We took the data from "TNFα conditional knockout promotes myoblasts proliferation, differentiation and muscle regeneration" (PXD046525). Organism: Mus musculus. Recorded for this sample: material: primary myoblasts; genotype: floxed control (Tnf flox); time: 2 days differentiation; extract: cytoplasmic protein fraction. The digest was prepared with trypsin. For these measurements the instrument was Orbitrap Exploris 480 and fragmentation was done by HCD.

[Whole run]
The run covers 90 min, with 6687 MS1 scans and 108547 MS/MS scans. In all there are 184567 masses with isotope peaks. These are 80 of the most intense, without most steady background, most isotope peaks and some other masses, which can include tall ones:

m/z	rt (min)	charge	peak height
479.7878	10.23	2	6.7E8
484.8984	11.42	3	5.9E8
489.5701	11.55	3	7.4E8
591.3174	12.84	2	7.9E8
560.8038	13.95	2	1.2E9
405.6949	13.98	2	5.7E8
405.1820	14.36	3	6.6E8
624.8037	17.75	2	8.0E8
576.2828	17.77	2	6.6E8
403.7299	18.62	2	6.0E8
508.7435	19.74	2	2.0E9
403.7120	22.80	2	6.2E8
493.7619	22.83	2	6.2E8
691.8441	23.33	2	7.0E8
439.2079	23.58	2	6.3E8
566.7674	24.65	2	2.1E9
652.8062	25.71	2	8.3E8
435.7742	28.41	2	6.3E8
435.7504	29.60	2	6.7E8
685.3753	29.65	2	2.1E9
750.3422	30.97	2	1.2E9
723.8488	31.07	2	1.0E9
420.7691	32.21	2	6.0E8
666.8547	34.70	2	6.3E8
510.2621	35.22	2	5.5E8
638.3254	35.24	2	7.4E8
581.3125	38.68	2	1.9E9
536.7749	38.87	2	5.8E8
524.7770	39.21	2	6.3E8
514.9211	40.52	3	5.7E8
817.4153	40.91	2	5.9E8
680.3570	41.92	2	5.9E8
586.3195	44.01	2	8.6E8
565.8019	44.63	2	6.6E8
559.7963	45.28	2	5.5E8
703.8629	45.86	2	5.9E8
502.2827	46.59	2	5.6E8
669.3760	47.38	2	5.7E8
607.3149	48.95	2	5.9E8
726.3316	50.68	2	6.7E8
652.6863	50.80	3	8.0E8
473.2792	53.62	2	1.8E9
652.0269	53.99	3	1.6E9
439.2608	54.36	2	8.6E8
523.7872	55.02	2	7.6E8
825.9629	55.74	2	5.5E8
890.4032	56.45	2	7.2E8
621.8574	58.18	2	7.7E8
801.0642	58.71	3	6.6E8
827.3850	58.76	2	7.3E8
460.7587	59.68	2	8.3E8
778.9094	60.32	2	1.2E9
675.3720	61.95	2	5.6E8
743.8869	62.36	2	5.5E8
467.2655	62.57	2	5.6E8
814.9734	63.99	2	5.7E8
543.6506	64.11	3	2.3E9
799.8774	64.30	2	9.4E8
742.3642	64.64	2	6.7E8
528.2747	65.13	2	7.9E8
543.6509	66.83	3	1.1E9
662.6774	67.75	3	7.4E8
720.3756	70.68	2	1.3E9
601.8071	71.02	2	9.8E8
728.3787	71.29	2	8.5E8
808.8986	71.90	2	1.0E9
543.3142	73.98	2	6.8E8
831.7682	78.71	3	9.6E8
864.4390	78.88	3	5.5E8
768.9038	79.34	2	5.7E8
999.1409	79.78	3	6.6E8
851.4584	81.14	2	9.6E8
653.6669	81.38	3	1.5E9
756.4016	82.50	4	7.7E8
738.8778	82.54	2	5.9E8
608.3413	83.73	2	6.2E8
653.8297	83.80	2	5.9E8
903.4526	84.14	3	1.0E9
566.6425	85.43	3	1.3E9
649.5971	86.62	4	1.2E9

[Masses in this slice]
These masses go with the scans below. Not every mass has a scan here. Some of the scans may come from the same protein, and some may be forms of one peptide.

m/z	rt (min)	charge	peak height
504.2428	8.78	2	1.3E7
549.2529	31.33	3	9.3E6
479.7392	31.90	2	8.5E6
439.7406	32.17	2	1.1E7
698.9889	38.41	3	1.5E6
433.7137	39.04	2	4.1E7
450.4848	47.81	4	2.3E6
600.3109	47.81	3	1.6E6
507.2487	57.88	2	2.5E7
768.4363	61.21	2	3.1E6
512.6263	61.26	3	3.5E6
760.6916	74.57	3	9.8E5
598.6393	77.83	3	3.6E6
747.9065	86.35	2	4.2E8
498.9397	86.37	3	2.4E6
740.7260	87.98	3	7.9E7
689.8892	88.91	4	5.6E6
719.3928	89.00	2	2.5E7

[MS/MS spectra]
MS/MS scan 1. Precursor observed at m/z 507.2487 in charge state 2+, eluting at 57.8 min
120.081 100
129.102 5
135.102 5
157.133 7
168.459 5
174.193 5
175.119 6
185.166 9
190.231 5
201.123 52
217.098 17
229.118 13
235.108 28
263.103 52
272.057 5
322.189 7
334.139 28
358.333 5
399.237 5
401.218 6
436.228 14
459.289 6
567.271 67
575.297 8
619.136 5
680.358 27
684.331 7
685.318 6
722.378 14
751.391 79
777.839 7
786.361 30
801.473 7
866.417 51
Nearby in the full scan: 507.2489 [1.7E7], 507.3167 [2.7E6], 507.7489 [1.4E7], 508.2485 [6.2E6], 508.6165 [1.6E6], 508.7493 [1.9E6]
Assignment: FDAIMNFR (firm)
Explained peaks: 120.081 = imm(F) | 175.119 = y1 | 235.108 = a2 | 263.103 = b2 | 322.189 = y2 | 334.139 = b3 | 436.228 = y3 | 567.271 = y4 | 680.358 = y5 | 751.391 = y6 | 866.417 = y7

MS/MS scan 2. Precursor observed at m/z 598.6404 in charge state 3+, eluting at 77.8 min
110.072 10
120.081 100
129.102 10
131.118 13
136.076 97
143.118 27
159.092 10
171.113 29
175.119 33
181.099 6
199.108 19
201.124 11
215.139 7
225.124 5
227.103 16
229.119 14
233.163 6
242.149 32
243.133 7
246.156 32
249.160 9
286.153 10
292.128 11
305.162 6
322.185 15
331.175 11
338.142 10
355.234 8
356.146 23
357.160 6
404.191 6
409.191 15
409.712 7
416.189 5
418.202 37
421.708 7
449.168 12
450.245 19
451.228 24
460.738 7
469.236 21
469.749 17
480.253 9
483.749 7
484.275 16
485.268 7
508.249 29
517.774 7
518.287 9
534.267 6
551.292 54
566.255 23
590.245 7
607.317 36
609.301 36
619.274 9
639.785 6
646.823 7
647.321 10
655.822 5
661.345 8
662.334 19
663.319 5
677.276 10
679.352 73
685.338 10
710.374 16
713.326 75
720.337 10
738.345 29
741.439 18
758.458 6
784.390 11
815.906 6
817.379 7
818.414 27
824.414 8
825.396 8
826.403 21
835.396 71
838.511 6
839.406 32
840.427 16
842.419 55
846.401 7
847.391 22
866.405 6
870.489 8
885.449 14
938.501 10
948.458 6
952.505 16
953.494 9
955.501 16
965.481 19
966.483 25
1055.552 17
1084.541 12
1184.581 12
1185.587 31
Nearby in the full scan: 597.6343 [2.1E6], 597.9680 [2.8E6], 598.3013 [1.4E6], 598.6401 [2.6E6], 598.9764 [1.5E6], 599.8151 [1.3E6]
Assignment: LQLEPEELYQTFQR (tentative); else LQLEPEEIYQTFQR (tentative)
The I/L forms fit the peaks equally well.
Explained peaks (best match): 120.081 = imm(F) | 136.076 = imm(Y) | 175.119 = y1 | 225.124 = b2-17 | 242.149 = b2 | 286.153 = y2-17 | 331.175 = y5-18^2 | 355.234 = b3 | 356.146 = int. EPE | 421.708 = y6^2 | 450.245 = y3 | 484.275 = b4 | 534.267 = y4-17 | 551.292 = y4 | 646.823 = y10-18^2 | 647.321 = y10-18^2 iso1 | 655.822 = y10^2 | 661.345 = y5-18 | 662.334 = y5-17 | 679.352 = y5 | 710.374 = b6 | 720.337 = y11^2 | 824.414 = y6-18 | 825.396 = y6-17 | 839.406 = b7 | 842.419 = y6 | 952.505 = b8 | 955.501 = y7 | 1084.541 = y8

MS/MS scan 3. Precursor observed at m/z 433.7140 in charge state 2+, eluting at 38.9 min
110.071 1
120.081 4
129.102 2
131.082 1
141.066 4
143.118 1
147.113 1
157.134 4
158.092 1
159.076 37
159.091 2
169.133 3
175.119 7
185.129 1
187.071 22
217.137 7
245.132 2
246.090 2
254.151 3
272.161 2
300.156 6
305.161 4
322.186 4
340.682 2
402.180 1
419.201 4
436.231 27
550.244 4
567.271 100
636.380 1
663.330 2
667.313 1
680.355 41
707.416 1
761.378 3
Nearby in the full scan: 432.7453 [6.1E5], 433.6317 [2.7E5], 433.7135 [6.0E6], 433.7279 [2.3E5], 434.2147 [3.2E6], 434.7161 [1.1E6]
Against scan 1, the neutral mass is about 147.07 Da lighter. The peaks in common include that scan's y1, y2, y3, y4 and y5. Shifted by that mass: scan 1's b3 to 187.071 (b2 here).
Assignment: DAIMNFR (firm)
Explained peaks: 120.081 = imm(F) | 157.134 = int. AI-28 | 158.092 = y1-17 | 159.076 = a2 | 175.119 = y1 | 185.129 = int. AI | 187.071 = b2 | 217.137 = int. IM-28 | 245.132 = int. IM | 246.090 = int. MN | 272.161 = a3 | 300.156 = b3 | 305.161 = y2-17 | 322.186 = y2 | 340.682 = y5^2 | 419.201 = y3-17 | 436.231 = y3 | 550.244 = y4-17 | 567.271 = y4 | 663.330 = y5-17 | 680.355 = y5

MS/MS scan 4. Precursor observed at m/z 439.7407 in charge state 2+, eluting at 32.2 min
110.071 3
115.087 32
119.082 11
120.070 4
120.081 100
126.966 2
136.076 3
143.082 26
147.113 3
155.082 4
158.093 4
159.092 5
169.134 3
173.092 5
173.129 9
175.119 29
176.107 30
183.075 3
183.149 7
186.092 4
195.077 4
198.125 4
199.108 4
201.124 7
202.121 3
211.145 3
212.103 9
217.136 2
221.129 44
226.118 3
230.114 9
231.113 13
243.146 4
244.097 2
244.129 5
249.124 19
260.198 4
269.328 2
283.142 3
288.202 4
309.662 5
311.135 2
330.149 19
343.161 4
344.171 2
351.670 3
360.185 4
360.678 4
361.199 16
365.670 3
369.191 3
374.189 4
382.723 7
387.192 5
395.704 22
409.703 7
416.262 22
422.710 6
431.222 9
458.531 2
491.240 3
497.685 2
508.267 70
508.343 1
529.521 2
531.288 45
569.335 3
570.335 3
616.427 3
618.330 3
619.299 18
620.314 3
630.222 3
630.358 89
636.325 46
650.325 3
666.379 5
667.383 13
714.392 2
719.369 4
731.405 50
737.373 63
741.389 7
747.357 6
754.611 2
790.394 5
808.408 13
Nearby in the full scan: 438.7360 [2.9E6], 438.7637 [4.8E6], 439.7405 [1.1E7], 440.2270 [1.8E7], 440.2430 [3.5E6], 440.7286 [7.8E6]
Assignment: FTVDQIR (firm)
Explained peaks: 120.081 = imm(F) | 158.093 = y1-17 | 173.129 = int. TV-28 | 175.119 = y1 | 201.124 = int. TV | 221.129 = a2 | 231.113 = b2-18 | 249.124 = b2 | 288.202 = y2 | 343.161 = int. VDQ | 416.262 = y3 | 531.288 = y4 | 630.358 = y5 | 731.405 = y6

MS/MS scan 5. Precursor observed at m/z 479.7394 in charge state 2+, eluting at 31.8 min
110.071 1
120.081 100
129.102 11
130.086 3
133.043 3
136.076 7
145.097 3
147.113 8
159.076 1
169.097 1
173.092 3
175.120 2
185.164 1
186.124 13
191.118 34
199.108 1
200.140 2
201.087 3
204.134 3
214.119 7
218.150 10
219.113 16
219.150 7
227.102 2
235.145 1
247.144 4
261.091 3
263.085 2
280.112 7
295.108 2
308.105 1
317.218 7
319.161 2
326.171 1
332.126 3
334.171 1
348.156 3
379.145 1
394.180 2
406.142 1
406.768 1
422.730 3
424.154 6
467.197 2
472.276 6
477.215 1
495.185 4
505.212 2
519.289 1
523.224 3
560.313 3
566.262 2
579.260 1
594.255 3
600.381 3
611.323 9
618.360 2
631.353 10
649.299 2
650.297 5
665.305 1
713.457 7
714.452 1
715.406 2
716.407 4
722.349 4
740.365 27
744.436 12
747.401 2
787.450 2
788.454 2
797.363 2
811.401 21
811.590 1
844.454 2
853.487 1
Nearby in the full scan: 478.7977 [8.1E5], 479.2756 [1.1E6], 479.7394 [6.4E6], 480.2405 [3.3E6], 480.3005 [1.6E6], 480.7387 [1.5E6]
Assignment: FAEMYVAK (firm)
Explained peaks: 120.081 = imm(F) | 129.102 = y1-18 | 130.086 = y1-17 | 136.076 = imm(Y) | 147.113 = y1 | 173.092 = int. AE-28 | 191.118 = a2 | 200.140 = y2-18 | 201.087 = int. AE | 218.150 = y2 | 219.113 = b2 | 261.091 = int. EM | 317.218 = y3 | 332.126 = int. AEM | 348.156 = b3 | 394.180 = int. MYV | 406.142 = int. EMY-18 | 424.154 = int. EMY | 523.224 = int. EMYV | 611.323 = y5 | 722.349 = y6-18 | 740.365 = y6 | 811.401 = y7

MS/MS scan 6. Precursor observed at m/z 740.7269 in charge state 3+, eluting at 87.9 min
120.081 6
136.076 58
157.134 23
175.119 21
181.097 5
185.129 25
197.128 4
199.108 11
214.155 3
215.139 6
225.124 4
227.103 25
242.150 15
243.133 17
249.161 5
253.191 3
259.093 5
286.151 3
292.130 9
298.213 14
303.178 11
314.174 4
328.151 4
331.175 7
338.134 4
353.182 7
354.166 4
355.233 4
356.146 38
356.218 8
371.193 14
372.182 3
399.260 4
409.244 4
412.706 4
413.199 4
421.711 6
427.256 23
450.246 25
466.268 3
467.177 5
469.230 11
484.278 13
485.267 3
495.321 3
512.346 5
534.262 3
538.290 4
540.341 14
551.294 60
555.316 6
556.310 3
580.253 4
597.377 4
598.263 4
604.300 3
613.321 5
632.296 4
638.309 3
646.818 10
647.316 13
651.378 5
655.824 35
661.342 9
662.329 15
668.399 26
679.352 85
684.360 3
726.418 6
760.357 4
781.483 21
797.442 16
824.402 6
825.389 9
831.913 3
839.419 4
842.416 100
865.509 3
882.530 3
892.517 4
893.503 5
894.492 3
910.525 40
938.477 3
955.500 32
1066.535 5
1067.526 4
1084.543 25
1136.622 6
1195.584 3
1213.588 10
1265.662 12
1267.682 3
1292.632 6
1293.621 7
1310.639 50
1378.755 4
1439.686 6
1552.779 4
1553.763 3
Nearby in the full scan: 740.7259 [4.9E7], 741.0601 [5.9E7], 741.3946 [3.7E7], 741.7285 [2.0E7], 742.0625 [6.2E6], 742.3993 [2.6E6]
Assignment: ALLELQLEPEELYQTFQR (tentative); else ALLELQLEPEEIYQTFQR (tentative)
The I/L forms fit the peaks equally well.
Explained peaks (best match): 120.081 = imm(F) | 136.076 = imm(Y) | 157.134 = a2 | 175.119 = y1 | 185.129 = b2 | 199.108 = int. EP-28 | 214.155 = int. LQ-28 | 215.139 = int. LE-28 | 225.124 = int. LE-18 | 227.103 = int. EP | 242.150 = int. LQ | 243.133 = int. LE | 259.093 = int. EE | 286.151 = y2-17 | 292.130 = int. YQ | 298.213 = b3 | 303.178 = y2 | 331.175 = y5-18^2 | 338.134 = int. EPE-18 | 353.182 = int. ELQ-18 | 355.233 = int. LQL | 356.146 = int. EPE | 356.218 = int. LLE | 371.193 = int. ELQ | 399.260 = a4 | 409.244 = b4-18 | 412.706 = y6-18^2 | 413.199 = y6-17^2 | 421.711 = y6^2 | 427.256 = b4 | 450.246 = y3 | 469.230 = int. LEPE | 484.278 = int. LELQ | 512.346 = a5 | 534.262 = y4-17 | 540.341 = b5 | 551.294 = y4 | 632.296 = int. PEELY | 646.818 = y10-18^2 | 647.316 = y10-17^2 | 651.378 = b6-17 | 655.824 = y10^2 | 661.342 = y5-18 | 662.329 = y5-17 | 668.399 = b6 | 679.352 = y5 | 760.357 = int. PEELYQ | 781.483 = b7 | 824.402 = y6-18 | 825.389 = y6-17 | 831.913 = y13-18^2 | 842.416 = y6 | 882.530 = a8 | 892.517 = b8-18 | 893.503 = b8-17 | 910.525 = b8 | 938.477 = y7-17 | 955.500 = y7 | 1066.535 = y8-18 | 1067.526 = y8-17 | 1084.543 = y8 | 1136.622 = b10 | 1195.584 = y9-18 | 1213.588 = y9 | 1265.662 = b11 | 1292.632 = y10-18 | 1293.621 = y10-17 | 1310.639 = y10 | 1378.755 = b12 | 1439.686 = y11 | 1552.779 = y12

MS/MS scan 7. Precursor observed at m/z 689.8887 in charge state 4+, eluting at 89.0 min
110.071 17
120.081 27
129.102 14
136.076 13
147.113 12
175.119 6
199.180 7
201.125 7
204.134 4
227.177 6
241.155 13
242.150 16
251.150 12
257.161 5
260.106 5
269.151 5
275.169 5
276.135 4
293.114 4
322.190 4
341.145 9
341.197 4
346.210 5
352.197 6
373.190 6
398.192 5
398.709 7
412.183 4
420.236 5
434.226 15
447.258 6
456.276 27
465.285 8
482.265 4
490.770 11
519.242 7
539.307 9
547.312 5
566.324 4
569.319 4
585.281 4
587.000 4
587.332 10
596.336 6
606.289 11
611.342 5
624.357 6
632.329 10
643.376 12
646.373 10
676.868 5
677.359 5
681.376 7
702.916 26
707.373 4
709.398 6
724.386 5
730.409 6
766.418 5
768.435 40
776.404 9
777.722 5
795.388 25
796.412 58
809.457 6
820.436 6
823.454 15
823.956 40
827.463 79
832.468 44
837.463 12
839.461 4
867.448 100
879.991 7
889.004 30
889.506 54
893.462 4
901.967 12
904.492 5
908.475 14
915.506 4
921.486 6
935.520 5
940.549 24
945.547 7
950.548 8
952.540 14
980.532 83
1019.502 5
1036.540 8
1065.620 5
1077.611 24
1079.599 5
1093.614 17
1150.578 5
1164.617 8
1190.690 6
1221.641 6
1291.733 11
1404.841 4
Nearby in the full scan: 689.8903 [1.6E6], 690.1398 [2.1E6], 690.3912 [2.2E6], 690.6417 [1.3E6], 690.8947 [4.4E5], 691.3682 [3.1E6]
Assignment: RWLPAGDALLQMITIHLPSPVTAQK (firm)
Explained peaks: 110.071 = imm(H) | 129.102 = y1-18 | 147.113 = y1 | 199.180 = int. LL-28 | 201.125 = int. VT | 227.177 = int. LL | 242.150 = int. LQ | 251.150 = int. IH | 257.161 = y2-18 | 260.106 = int. QM | 275.169 = y2 | 322.190 = y6^2 | 341.145 = int. PAGD | 341.197 = b6^2 | 346.210 = y3 | 352.197 = int. TIH | 373.190 = int. LQM | 398.709 = b7^2 | 412.183 = int. PAGDA | 434.226 = b8^2 | 447.258 = y4 | 456.276 = b3 | 465.285 = int. ITIH | 490.770 = b9^2 | 539.307 = y10^2 | 547.312 = b10^2 | 587.332 = y11-17^2 | 611.342 = b11^2 | 624.357 = b5 | 643.376 = y6 | 646.373 = y12^2 | 676.868 = b12^2 | 681.376 = b6 | 702.916 = y13^2 | 730.409 = y7 | 768.435 = y14^2 | 796.412 = b7 | 809.457 = y8-18 | 823.454 = y15-18^2 | 823.956 = y15-17^2 | 827.463 = y8 | 832.468 = y15^2 | 867.448 = b8 | 879.991 = y16-18^2 | 889.004 = y16^2 | 889.506 = y16^2 iso1 | 940.549 = y9 | 945.547 = y17^2 | 952.540 = a9 | 980.532 = b9 | 1065.620 = a10 | 1077.611 = y10 | 1093.614 = b10 | 1190.690 = y11 | 1291.733 = y12 | 1404.841 = y13

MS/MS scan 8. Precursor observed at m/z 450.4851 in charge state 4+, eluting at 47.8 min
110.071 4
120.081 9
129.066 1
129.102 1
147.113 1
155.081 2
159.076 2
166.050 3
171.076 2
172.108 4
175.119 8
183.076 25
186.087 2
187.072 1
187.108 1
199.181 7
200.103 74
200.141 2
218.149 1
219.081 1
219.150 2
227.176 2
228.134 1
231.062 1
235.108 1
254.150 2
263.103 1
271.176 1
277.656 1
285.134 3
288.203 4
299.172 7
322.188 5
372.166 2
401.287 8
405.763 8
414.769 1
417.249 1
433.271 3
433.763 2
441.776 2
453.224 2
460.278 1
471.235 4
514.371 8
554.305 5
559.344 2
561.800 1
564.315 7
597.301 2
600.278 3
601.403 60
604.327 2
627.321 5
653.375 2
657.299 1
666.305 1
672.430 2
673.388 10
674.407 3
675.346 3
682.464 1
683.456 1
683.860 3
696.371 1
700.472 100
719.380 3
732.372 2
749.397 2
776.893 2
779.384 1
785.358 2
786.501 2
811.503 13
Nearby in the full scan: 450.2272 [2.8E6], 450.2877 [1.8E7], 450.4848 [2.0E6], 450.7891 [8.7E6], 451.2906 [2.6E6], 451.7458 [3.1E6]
Assignment: VFDAIMNFRKEETAK (good)
Explained peaks: 120.081 = imm(F) | 129.102 = y1-18 | 147.113 = y1 | 200.141 = y2-18 | 218.149 = y2 | 219.150 = a2 | 561.800 = y9^2 | 627.321 = y10^2 | 675.346 = y11-17^2 | 683.860 = y11^2 | 719.380 = y12^2 | 776.893 = y13^2
Further peaks fit a co-eluting peptide: HFSVEGQLEFR, 3+, precursor 450.23. Ions: 175.119 = y1 | 285.134 = b2 | 322.188 = y2 | 372.166 = b3 | 471.235 = b4 | 564.315 = y4 | 600.278 = b5 | 657.299 = b6 | 749.397 = y6 | 785.358 = b7

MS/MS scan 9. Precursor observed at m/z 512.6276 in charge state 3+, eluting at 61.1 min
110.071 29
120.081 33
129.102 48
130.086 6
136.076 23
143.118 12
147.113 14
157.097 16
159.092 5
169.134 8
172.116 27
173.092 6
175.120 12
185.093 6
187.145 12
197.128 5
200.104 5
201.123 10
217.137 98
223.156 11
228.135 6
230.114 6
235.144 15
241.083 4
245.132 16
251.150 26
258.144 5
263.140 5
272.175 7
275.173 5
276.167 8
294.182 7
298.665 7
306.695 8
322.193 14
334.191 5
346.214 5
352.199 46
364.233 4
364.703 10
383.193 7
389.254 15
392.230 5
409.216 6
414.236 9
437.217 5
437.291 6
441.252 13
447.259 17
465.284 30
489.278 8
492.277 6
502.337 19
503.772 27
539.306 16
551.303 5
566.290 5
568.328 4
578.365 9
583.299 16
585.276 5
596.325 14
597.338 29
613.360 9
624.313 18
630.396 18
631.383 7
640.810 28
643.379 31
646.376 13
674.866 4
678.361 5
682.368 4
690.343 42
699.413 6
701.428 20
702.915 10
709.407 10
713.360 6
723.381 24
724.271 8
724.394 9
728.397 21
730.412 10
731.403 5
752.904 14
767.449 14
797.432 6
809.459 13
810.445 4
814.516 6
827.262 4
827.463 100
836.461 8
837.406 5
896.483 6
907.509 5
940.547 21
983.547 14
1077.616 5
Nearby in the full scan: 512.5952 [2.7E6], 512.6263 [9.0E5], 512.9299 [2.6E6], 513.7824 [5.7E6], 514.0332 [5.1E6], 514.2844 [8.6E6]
Relative to scan 7, the neutral mass is about 1220.66 Da lighter. Shared peaks include that scan's y6^2, y7, y8, y9, y10, y10^2, y12^2 and y13^2.
Assignment: MITIHLPSPVTAQK (firm)
Explained peaks: 110.071 = imm(H) | 129.102 = y1-18 | 130.086 = y1-17 | 147.113 = y1 | 217.137 = a2 | 245.132 = b2 | 258.144 = y2-17 | 275.173 = y2 | 298.665 = b5^2 | 322.193 = y6^2 | 334.191 = int. TIH-18 | 346.214 = y3 | 352.199 = int. TIH | 364.233 = int. IHL | 414.236 = y8^2 | 441.252 = b4-18 | 447.259 = y4 | 465.284 = int. ITIH | 539.306 = y10^2 | 568.328 = a5 | 596.325 = b5 | 643.379 = y6 | 646.376 = y12^2 | 702.915 = y13^2 | 709.407 = b6 | 730.412 = y7 | 809.459 = y8-18 | 810.445 = y8-17 | 827.463 = y8 | 940.547 = y9 | 1077.616 = y10

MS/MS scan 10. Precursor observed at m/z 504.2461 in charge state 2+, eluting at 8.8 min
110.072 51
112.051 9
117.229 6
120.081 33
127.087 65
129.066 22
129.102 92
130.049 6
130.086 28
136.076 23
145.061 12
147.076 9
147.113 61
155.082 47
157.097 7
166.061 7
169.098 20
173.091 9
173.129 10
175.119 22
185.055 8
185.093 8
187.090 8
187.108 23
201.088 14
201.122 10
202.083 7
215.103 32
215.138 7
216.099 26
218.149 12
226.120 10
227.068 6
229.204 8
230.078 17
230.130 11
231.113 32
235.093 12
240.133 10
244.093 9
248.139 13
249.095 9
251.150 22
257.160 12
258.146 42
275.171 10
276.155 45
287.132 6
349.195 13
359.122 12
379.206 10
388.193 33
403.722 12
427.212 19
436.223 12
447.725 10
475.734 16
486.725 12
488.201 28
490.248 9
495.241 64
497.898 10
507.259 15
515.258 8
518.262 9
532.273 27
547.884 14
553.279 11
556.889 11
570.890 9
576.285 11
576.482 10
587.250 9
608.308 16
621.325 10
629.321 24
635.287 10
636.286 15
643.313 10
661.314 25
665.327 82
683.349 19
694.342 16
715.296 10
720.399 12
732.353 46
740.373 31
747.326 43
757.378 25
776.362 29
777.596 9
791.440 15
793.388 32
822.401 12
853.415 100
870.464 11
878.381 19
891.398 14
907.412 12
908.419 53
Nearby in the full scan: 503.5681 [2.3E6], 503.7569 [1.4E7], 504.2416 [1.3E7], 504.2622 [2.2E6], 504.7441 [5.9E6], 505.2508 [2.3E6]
Assignment: VDQGTASMAK (firm)
Explained peaks: 129.102 = y1-18 | 130.086 = y1-17 | 147.113 = y1 | 187.108 = a2 | 201.122 = y2-17 | 215.103 = b2 | 218.149 = y2 | 349.195 = y3 | 388.193 = y8-18^2 | 436.223 = y4 | 495.241 = parent-18^2 | 507.259 = y5 | 608.308 = y6 | 665.327 = y7 | 776.362 = y8-17 | 793.388 = y8 | 908.419 = y9

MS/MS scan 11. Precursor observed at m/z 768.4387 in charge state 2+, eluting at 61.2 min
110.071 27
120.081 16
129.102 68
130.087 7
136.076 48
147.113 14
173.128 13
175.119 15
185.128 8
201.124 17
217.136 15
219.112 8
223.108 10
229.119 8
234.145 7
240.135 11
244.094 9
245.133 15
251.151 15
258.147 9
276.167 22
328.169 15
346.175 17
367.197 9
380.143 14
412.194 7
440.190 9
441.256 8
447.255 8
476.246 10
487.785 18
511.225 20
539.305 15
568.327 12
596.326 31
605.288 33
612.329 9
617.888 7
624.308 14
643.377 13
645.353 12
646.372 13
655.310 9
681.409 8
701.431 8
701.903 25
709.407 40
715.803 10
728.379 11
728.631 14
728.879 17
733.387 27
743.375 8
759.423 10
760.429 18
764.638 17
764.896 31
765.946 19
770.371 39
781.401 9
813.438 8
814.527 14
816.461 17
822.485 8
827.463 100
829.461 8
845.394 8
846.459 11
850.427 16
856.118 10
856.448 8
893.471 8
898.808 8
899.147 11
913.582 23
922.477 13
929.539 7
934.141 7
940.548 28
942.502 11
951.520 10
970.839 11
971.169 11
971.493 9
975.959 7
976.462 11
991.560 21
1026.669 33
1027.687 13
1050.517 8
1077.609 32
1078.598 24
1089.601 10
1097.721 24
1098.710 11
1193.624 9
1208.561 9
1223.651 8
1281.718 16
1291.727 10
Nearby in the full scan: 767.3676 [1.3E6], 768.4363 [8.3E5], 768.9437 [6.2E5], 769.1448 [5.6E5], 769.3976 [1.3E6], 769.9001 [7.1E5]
The same neutral mass as scan 9, at another charge and at about the same time. The peaks in common include that scan's y1, y4, y6, y8, y9, y10, y10^2 and y12^2.
Assignment: MITIHLPSPVTAQK (firm)
Explained peaks: 110.071 = imm(H) | 129.102 = y1-18 | 130.087 = y1-17 | 147.113 = y1 | 217.136 = a2 | 245.133 = b2 | 258.147 = y2-17 | 328.169 = b3-18 | 346.175 = b3 | 441.256 = b4-18 | 447.255 = y4 | 539.305 = y10^2 | 568.327 = a5 | 596.326 = b5 | 643.377 = y6 | 646.372 = y12^2 | 681.409 = a6 | 709.407 = b6 | 759.423 = parent-18^2 | 827.463 = y8 | 940.548 = y9 | 1077.609 = y10 | 1089.601 = b10 | 1291.727 = y12

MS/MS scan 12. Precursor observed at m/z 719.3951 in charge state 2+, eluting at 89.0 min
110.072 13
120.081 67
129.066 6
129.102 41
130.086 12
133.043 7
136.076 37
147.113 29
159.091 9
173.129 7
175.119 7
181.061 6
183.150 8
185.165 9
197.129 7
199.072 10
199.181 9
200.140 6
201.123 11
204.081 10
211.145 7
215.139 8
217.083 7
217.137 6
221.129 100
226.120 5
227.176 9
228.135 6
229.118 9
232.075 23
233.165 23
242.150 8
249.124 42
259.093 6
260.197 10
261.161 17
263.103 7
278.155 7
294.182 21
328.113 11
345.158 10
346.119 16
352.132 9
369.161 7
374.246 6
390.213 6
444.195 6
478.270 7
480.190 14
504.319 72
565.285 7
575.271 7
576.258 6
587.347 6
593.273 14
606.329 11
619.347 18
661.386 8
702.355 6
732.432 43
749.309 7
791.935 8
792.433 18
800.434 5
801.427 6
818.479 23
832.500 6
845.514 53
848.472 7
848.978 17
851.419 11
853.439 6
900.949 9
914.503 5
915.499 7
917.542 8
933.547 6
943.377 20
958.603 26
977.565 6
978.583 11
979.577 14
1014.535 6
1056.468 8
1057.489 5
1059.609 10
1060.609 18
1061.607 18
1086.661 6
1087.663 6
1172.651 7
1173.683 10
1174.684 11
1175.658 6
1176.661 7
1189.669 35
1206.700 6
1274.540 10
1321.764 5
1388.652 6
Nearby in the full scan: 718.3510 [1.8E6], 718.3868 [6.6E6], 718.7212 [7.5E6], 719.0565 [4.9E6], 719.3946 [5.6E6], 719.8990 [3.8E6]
Assignment: TFCQLILDPIFK (firm)
Explained peaks: 120.081 = imm(F) | 129.102 = y1-18 | 130.086 = y1-17 | 147.113 = y1 | 183.150 = int. PI-28 | 199.181 = int. LI-28 | 201.123 = int. LD-28 | 204.081 = int. CQ-28 | 211.145 = int. PI | 221.129 = a2 | 227.176 = int. LI | 229.118 = int. LD | 232.075 = int. CQ | 233.165 = int. IF-28 | 242.150 = int. QL | 249.124 = b2 | 261.161 = int. IF | 294.182 = y2 | 345.158 = int. CQL | 352.132 = b3 | 480.190 = b4 | 504.319 = y4 | 565.285 = a5 | 575.271 = b5-18 | 593.273 = b5 | 619.347 = y5 | 732.432 = y6 | 801.427 = b7-18 | 845.514 = y7 | 958.603 = y8 | 1086.661 = y9 | 1087.663 = y9 iso1 | 1172.651 = y10-17 | 1189.669 = y10

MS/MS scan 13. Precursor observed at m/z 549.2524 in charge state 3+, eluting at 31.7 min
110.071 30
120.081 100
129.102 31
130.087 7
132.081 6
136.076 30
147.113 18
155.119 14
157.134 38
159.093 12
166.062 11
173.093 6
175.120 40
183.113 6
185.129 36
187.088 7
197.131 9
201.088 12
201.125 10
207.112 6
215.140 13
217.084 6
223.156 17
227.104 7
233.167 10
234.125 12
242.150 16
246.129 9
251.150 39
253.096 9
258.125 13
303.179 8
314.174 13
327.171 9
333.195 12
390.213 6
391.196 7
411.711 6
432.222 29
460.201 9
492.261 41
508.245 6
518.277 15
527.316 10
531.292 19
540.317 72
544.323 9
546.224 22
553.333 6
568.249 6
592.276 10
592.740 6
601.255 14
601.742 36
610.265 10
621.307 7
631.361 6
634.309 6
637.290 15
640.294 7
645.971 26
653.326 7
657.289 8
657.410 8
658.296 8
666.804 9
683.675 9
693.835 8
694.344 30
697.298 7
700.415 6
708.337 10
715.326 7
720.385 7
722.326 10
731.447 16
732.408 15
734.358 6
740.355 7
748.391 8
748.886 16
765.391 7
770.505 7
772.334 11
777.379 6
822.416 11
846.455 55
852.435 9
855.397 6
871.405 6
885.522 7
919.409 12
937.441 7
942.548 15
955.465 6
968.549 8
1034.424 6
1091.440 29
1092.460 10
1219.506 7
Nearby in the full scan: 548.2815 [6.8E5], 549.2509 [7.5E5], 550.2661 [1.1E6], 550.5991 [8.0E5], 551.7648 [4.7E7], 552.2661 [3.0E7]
Assignment: LAELQGDFDEHTDR (firm)
Explained peaks: 110.071 = imm(H) | 120.081 = imm(F) | 157.134 = a2 | 175.120 = y1 | 185.129 = b2 | 314.174 = b3 | 391.196 = y3 | 460.201 = y7^2 | 546.224 = y9^2 | 601.255 = y10-18^2 | 601.742 = y10-17^2 | 610.265 = y10^2 | 657.289 = y5 | 658.296 = y11-17^2 | 666.804 = y11^2 | 722.326 = y12-18^2 | 772.334 = y6 | 919.409 = y7 | 1034.424 = y8 | 1091.440 = y9 | 1219.506 = y10

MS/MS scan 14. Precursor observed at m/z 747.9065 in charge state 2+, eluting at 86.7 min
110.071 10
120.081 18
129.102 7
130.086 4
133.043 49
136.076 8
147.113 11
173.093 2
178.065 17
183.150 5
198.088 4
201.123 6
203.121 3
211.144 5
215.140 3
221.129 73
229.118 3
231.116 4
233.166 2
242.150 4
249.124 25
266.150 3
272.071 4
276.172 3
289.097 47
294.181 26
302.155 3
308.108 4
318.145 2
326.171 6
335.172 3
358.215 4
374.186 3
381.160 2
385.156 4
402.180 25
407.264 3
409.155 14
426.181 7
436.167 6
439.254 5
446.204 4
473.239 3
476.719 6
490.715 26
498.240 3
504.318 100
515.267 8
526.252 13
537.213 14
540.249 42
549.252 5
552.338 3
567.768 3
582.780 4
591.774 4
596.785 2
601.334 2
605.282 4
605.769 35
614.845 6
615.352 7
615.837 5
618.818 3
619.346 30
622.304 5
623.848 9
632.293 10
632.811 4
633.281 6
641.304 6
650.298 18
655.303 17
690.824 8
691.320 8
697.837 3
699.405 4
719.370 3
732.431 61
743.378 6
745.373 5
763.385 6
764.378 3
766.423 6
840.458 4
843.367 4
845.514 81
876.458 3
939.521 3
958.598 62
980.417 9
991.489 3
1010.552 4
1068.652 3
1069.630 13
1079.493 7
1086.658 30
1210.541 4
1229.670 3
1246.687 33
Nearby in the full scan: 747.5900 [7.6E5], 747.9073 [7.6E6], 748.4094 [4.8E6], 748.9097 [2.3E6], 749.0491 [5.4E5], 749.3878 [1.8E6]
Relative to scan 12, this peptide measures about 57.02 Da heavier. Shared peaks include that scan's y1, y2, y4, y5, y6, y7, y8 and y9. Moved by the same mass: scan 12's b3 to 409.155, b4 to 537.213, b5 to 650.298, y10 to 1246.687.
Assignment: TFC[Carbamidomethyl]QLILDPIFK (firm)
Explained peaks: 120.081 = imm(F) | 129.102 = y1-18 | 130.086 = y1-17 | 133.043 = imm(C(cam)) | 147.113 = y1 | 183.150 = int. PI-28 | 201.123 = int. LD-28 | 211.144 = int. PI | 221.129 = a2 | 229.118 = int. LD | 231.116 = b2-18 | 242.150 = int. QL | 249.124 = b2 | 276.172 = y2-18 | 289.097 = int. C[Carbamidomethyl]Q | 294.181 = y2 | 308.108 = int. FC[Carbamidomethyl] | 326.171 = int. LDP | 358.215 = int. PIF | 381.160 = a3 | 402.180 = int. C[Carbamidomethyl]QL | 407.264 = y3 | 409.155 = b3 | 436.167 = int. FC[Carbamidomethyl]Q | 439.254 = int. ILDP | 473.239 = int. DPIF | 504.318 = y4 | 515.267 = int. C[Carbamidomethyl]QLI | 537.213 = b4 | 549.252 = int. FC[Carbamidomethyl]QL | 601.334 = y5-18 | 614.845 = y10-18^2 | 615.352 = y10-18^2 iso1 | 619.346 = y5 | 622.304 = a5 | 623.848 = y10^2 | 632.293 = b5-18 | 650.298 = b5 | 732.431 = y6 | 745.373 = b6-18 | 763.385 = b6 | 845.514 = y7 | 876.458 = b7 | 958.598 = y8 | 991.489 = b8 | 1068.652 = y9-18 | 1069.630 = y9-17 | 1086.658 = y9 | 1229.670 = y10-17 | 1246.687 = y10

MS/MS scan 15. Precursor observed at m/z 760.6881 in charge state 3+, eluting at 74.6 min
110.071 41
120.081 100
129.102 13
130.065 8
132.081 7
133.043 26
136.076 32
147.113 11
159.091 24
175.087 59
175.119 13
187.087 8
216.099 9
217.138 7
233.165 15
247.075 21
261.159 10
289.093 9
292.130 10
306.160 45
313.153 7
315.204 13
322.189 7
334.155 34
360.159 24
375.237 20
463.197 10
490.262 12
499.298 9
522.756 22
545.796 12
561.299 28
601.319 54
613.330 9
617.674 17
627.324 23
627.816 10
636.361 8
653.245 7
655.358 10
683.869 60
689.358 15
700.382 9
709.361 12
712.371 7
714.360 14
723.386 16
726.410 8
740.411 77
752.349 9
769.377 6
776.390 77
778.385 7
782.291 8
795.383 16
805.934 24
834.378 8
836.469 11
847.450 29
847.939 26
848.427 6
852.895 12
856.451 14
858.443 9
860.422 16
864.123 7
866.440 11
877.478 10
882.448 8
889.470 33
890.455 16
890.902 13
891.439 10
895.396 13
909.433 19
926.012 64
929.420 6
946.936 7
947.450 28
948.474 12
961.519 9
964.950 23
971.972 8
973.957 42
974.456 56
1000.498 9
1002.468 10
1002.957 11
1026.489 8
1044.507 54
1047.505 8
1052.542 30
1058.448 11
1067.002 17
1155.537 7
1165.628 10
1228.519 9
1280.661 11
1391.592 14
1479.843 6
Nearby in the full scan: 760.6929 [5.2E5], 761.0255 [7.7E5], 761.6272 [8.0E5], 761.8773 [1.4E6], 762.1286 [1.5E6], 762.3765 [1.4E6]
Assignment: FWELDGDHDLYISQADLSR (good)
Explained peaks: 110.071 = imm(H) | 120.081 = imm(F) | 136.076 = imm(Y) | 159.091 = imm(W) | 175.119 = y1 | 306.160 = a2 | 334.155 = b2 | 375.237 = y3 | 463.197 = b3 | 490.262 = y4 | 561.299 = y5 | 689.358 = y6 | 709.361 = y12^2 | 776.390 = y7 | 795.383 = y14^2 | 852.895 = y15^2 | 889.470 = y8 | 909.433 = y16^2 | 964.950 = y17-18^2 | 973.957 = y17^2 | 974.456 = y17^2 iso1 | 1052.542 = y9 | 1067.002 = y18^2 | 1165.628 = y10 | 1228.519 = b10 | 1280.661 = y11 | 1391.592 = b11
Further peaks fit a co-eluting peptide: YQIHLGLQHYLIMTC[Carbamidomethyl]QPSC[Carbamidomethyl]VPLDEK, 4+, precursor 761.63. Ions: 147.113 = y1 | 292.130 = b2 | 601.319 = y5 | 655.358 = b5 | 860.422 = y7 | 947.450 = y8 | 1044.507 = y9

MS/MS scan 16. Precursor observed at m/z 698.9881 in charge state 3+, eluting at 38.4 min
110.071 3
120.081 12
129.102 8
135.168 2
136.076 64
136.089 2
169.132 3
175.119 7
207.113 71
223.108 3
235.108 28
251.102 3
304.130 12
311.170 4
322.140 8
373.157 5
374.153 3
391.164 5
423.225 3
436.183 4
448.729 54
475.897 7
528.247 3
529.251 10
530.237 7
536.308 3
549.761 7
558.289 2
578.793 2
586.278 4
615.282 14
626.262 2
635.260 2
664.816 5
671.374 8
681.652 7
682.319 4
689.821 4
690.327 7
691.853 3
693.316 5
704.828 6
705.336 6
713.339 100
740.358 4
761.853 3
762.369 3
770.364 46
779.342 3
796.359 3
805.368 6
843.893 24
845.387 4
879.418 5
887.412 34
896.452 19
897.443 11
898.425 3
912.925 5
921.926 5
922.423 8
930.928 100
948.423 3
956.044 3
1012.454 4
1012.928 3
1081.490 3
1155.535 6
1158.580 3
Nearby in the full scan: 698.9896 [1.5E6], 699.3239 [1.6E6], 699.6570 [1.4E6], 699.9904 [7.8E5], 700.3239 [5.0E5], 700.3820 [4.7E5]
Assignment: AYSSFNPVMSDPNRPPC[Carbamidomethyl]R (firm)
Explained peaks: 120.081 = imm(F) | 136.076 = imm(Y) | 175.119 = y1 | 207.113 = a2 | 223.108 = int. YS-28 | 235.108 = b2 | 251.102 = int. YS | 304.130 = b3-18 | 311.170 = int. NPV | 322.140 = b3 | 391.164 = b4-18 | 436.183 = int. SSFN | 448.729 = y7^2 | 529.251 = y4 | 549.761 = y9^2 | 615.282 = y10^2 | 664.816 = y11^2 | 693.316 = parent-17^3 | 704.828 = y12-17^2 | 713.339 = y12^2 | 761.853 = y13-17^2 | 770.364 = y13^2 | 843.893 = y14^2 | 879.418 = y7-17 | 887.412 = y15^2 | 896.452 = y7 | 921.926 = y16-18^2 | 922.423 = y16-17^2 | 930.928 = y16^2 | 1012.454 = y17^2 | 1081.490 = y9-17

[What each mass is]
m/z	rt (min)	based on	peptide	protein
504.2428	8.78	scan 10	VDQGTASMAK	Ikbip
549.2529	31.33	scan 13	LAELQGDFDEHTDR	Ikbip
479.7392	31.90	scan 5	FAEMYVAK	Eef2
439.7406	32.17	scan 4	FTVDQIR	Eef2
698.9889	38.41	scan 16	AYSSFNPVMSDPNRPPC[Carbamidomethyl]R	Cpe
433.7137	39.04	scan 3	DAIMNFR	Eef2
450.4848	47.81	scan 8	VFDAIMNFRKEETAK	Eef2
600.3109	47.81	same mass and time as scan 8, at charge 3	VFDAIMNFRKEETAK	Eef2
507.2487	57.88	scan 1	FDAIMNFR	Eef2
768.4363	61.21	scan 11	MITIHLPSPVTAQK	Eef2
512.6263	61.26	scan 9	MITIHLPSPVTAQK	Eef2
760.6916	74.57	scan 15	FWELDGDHDLYISQADLSR	Ppp2r3a
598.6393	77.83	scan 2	LQLEPEELYQTFQR (I or L uncertain)	Eef2
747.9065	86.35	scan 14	TFC[Carbamidomethyl]QLILDPIFK	Eef2
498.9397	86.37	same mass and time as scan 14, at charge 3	TFC[Carbamidomethyl]QLILDPIFK	Eef2
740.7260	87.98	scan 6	ALLELQLEPEELYQTFQR (I or L uncertain)	Eef2
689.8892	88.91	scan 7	RWLPAGDALLQMITIHLPSPVTAQK	Eef2
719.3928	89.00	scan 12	TFCQLILDPIFK	Eef2

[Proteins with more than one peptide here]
- Scans 1, 2, 3, 4, 5, 6, 7, 8, 9, 11, 12 and 14: 10 peptides of Elongation factor 2 (Eef2, P58252). These scans cover residues 4-10, 163-180, 228-235, 288-314 and 342-366 of its 858 residues.
- Scans 10 and 13: 2 peptides of Isoform 2 of Inhibitor of nuclear factor kappa-B kinase-interacting protein (Ikbip, Q9DBZ1-2). These scans cover residues 154-163 and 243-256 of its 345 residues.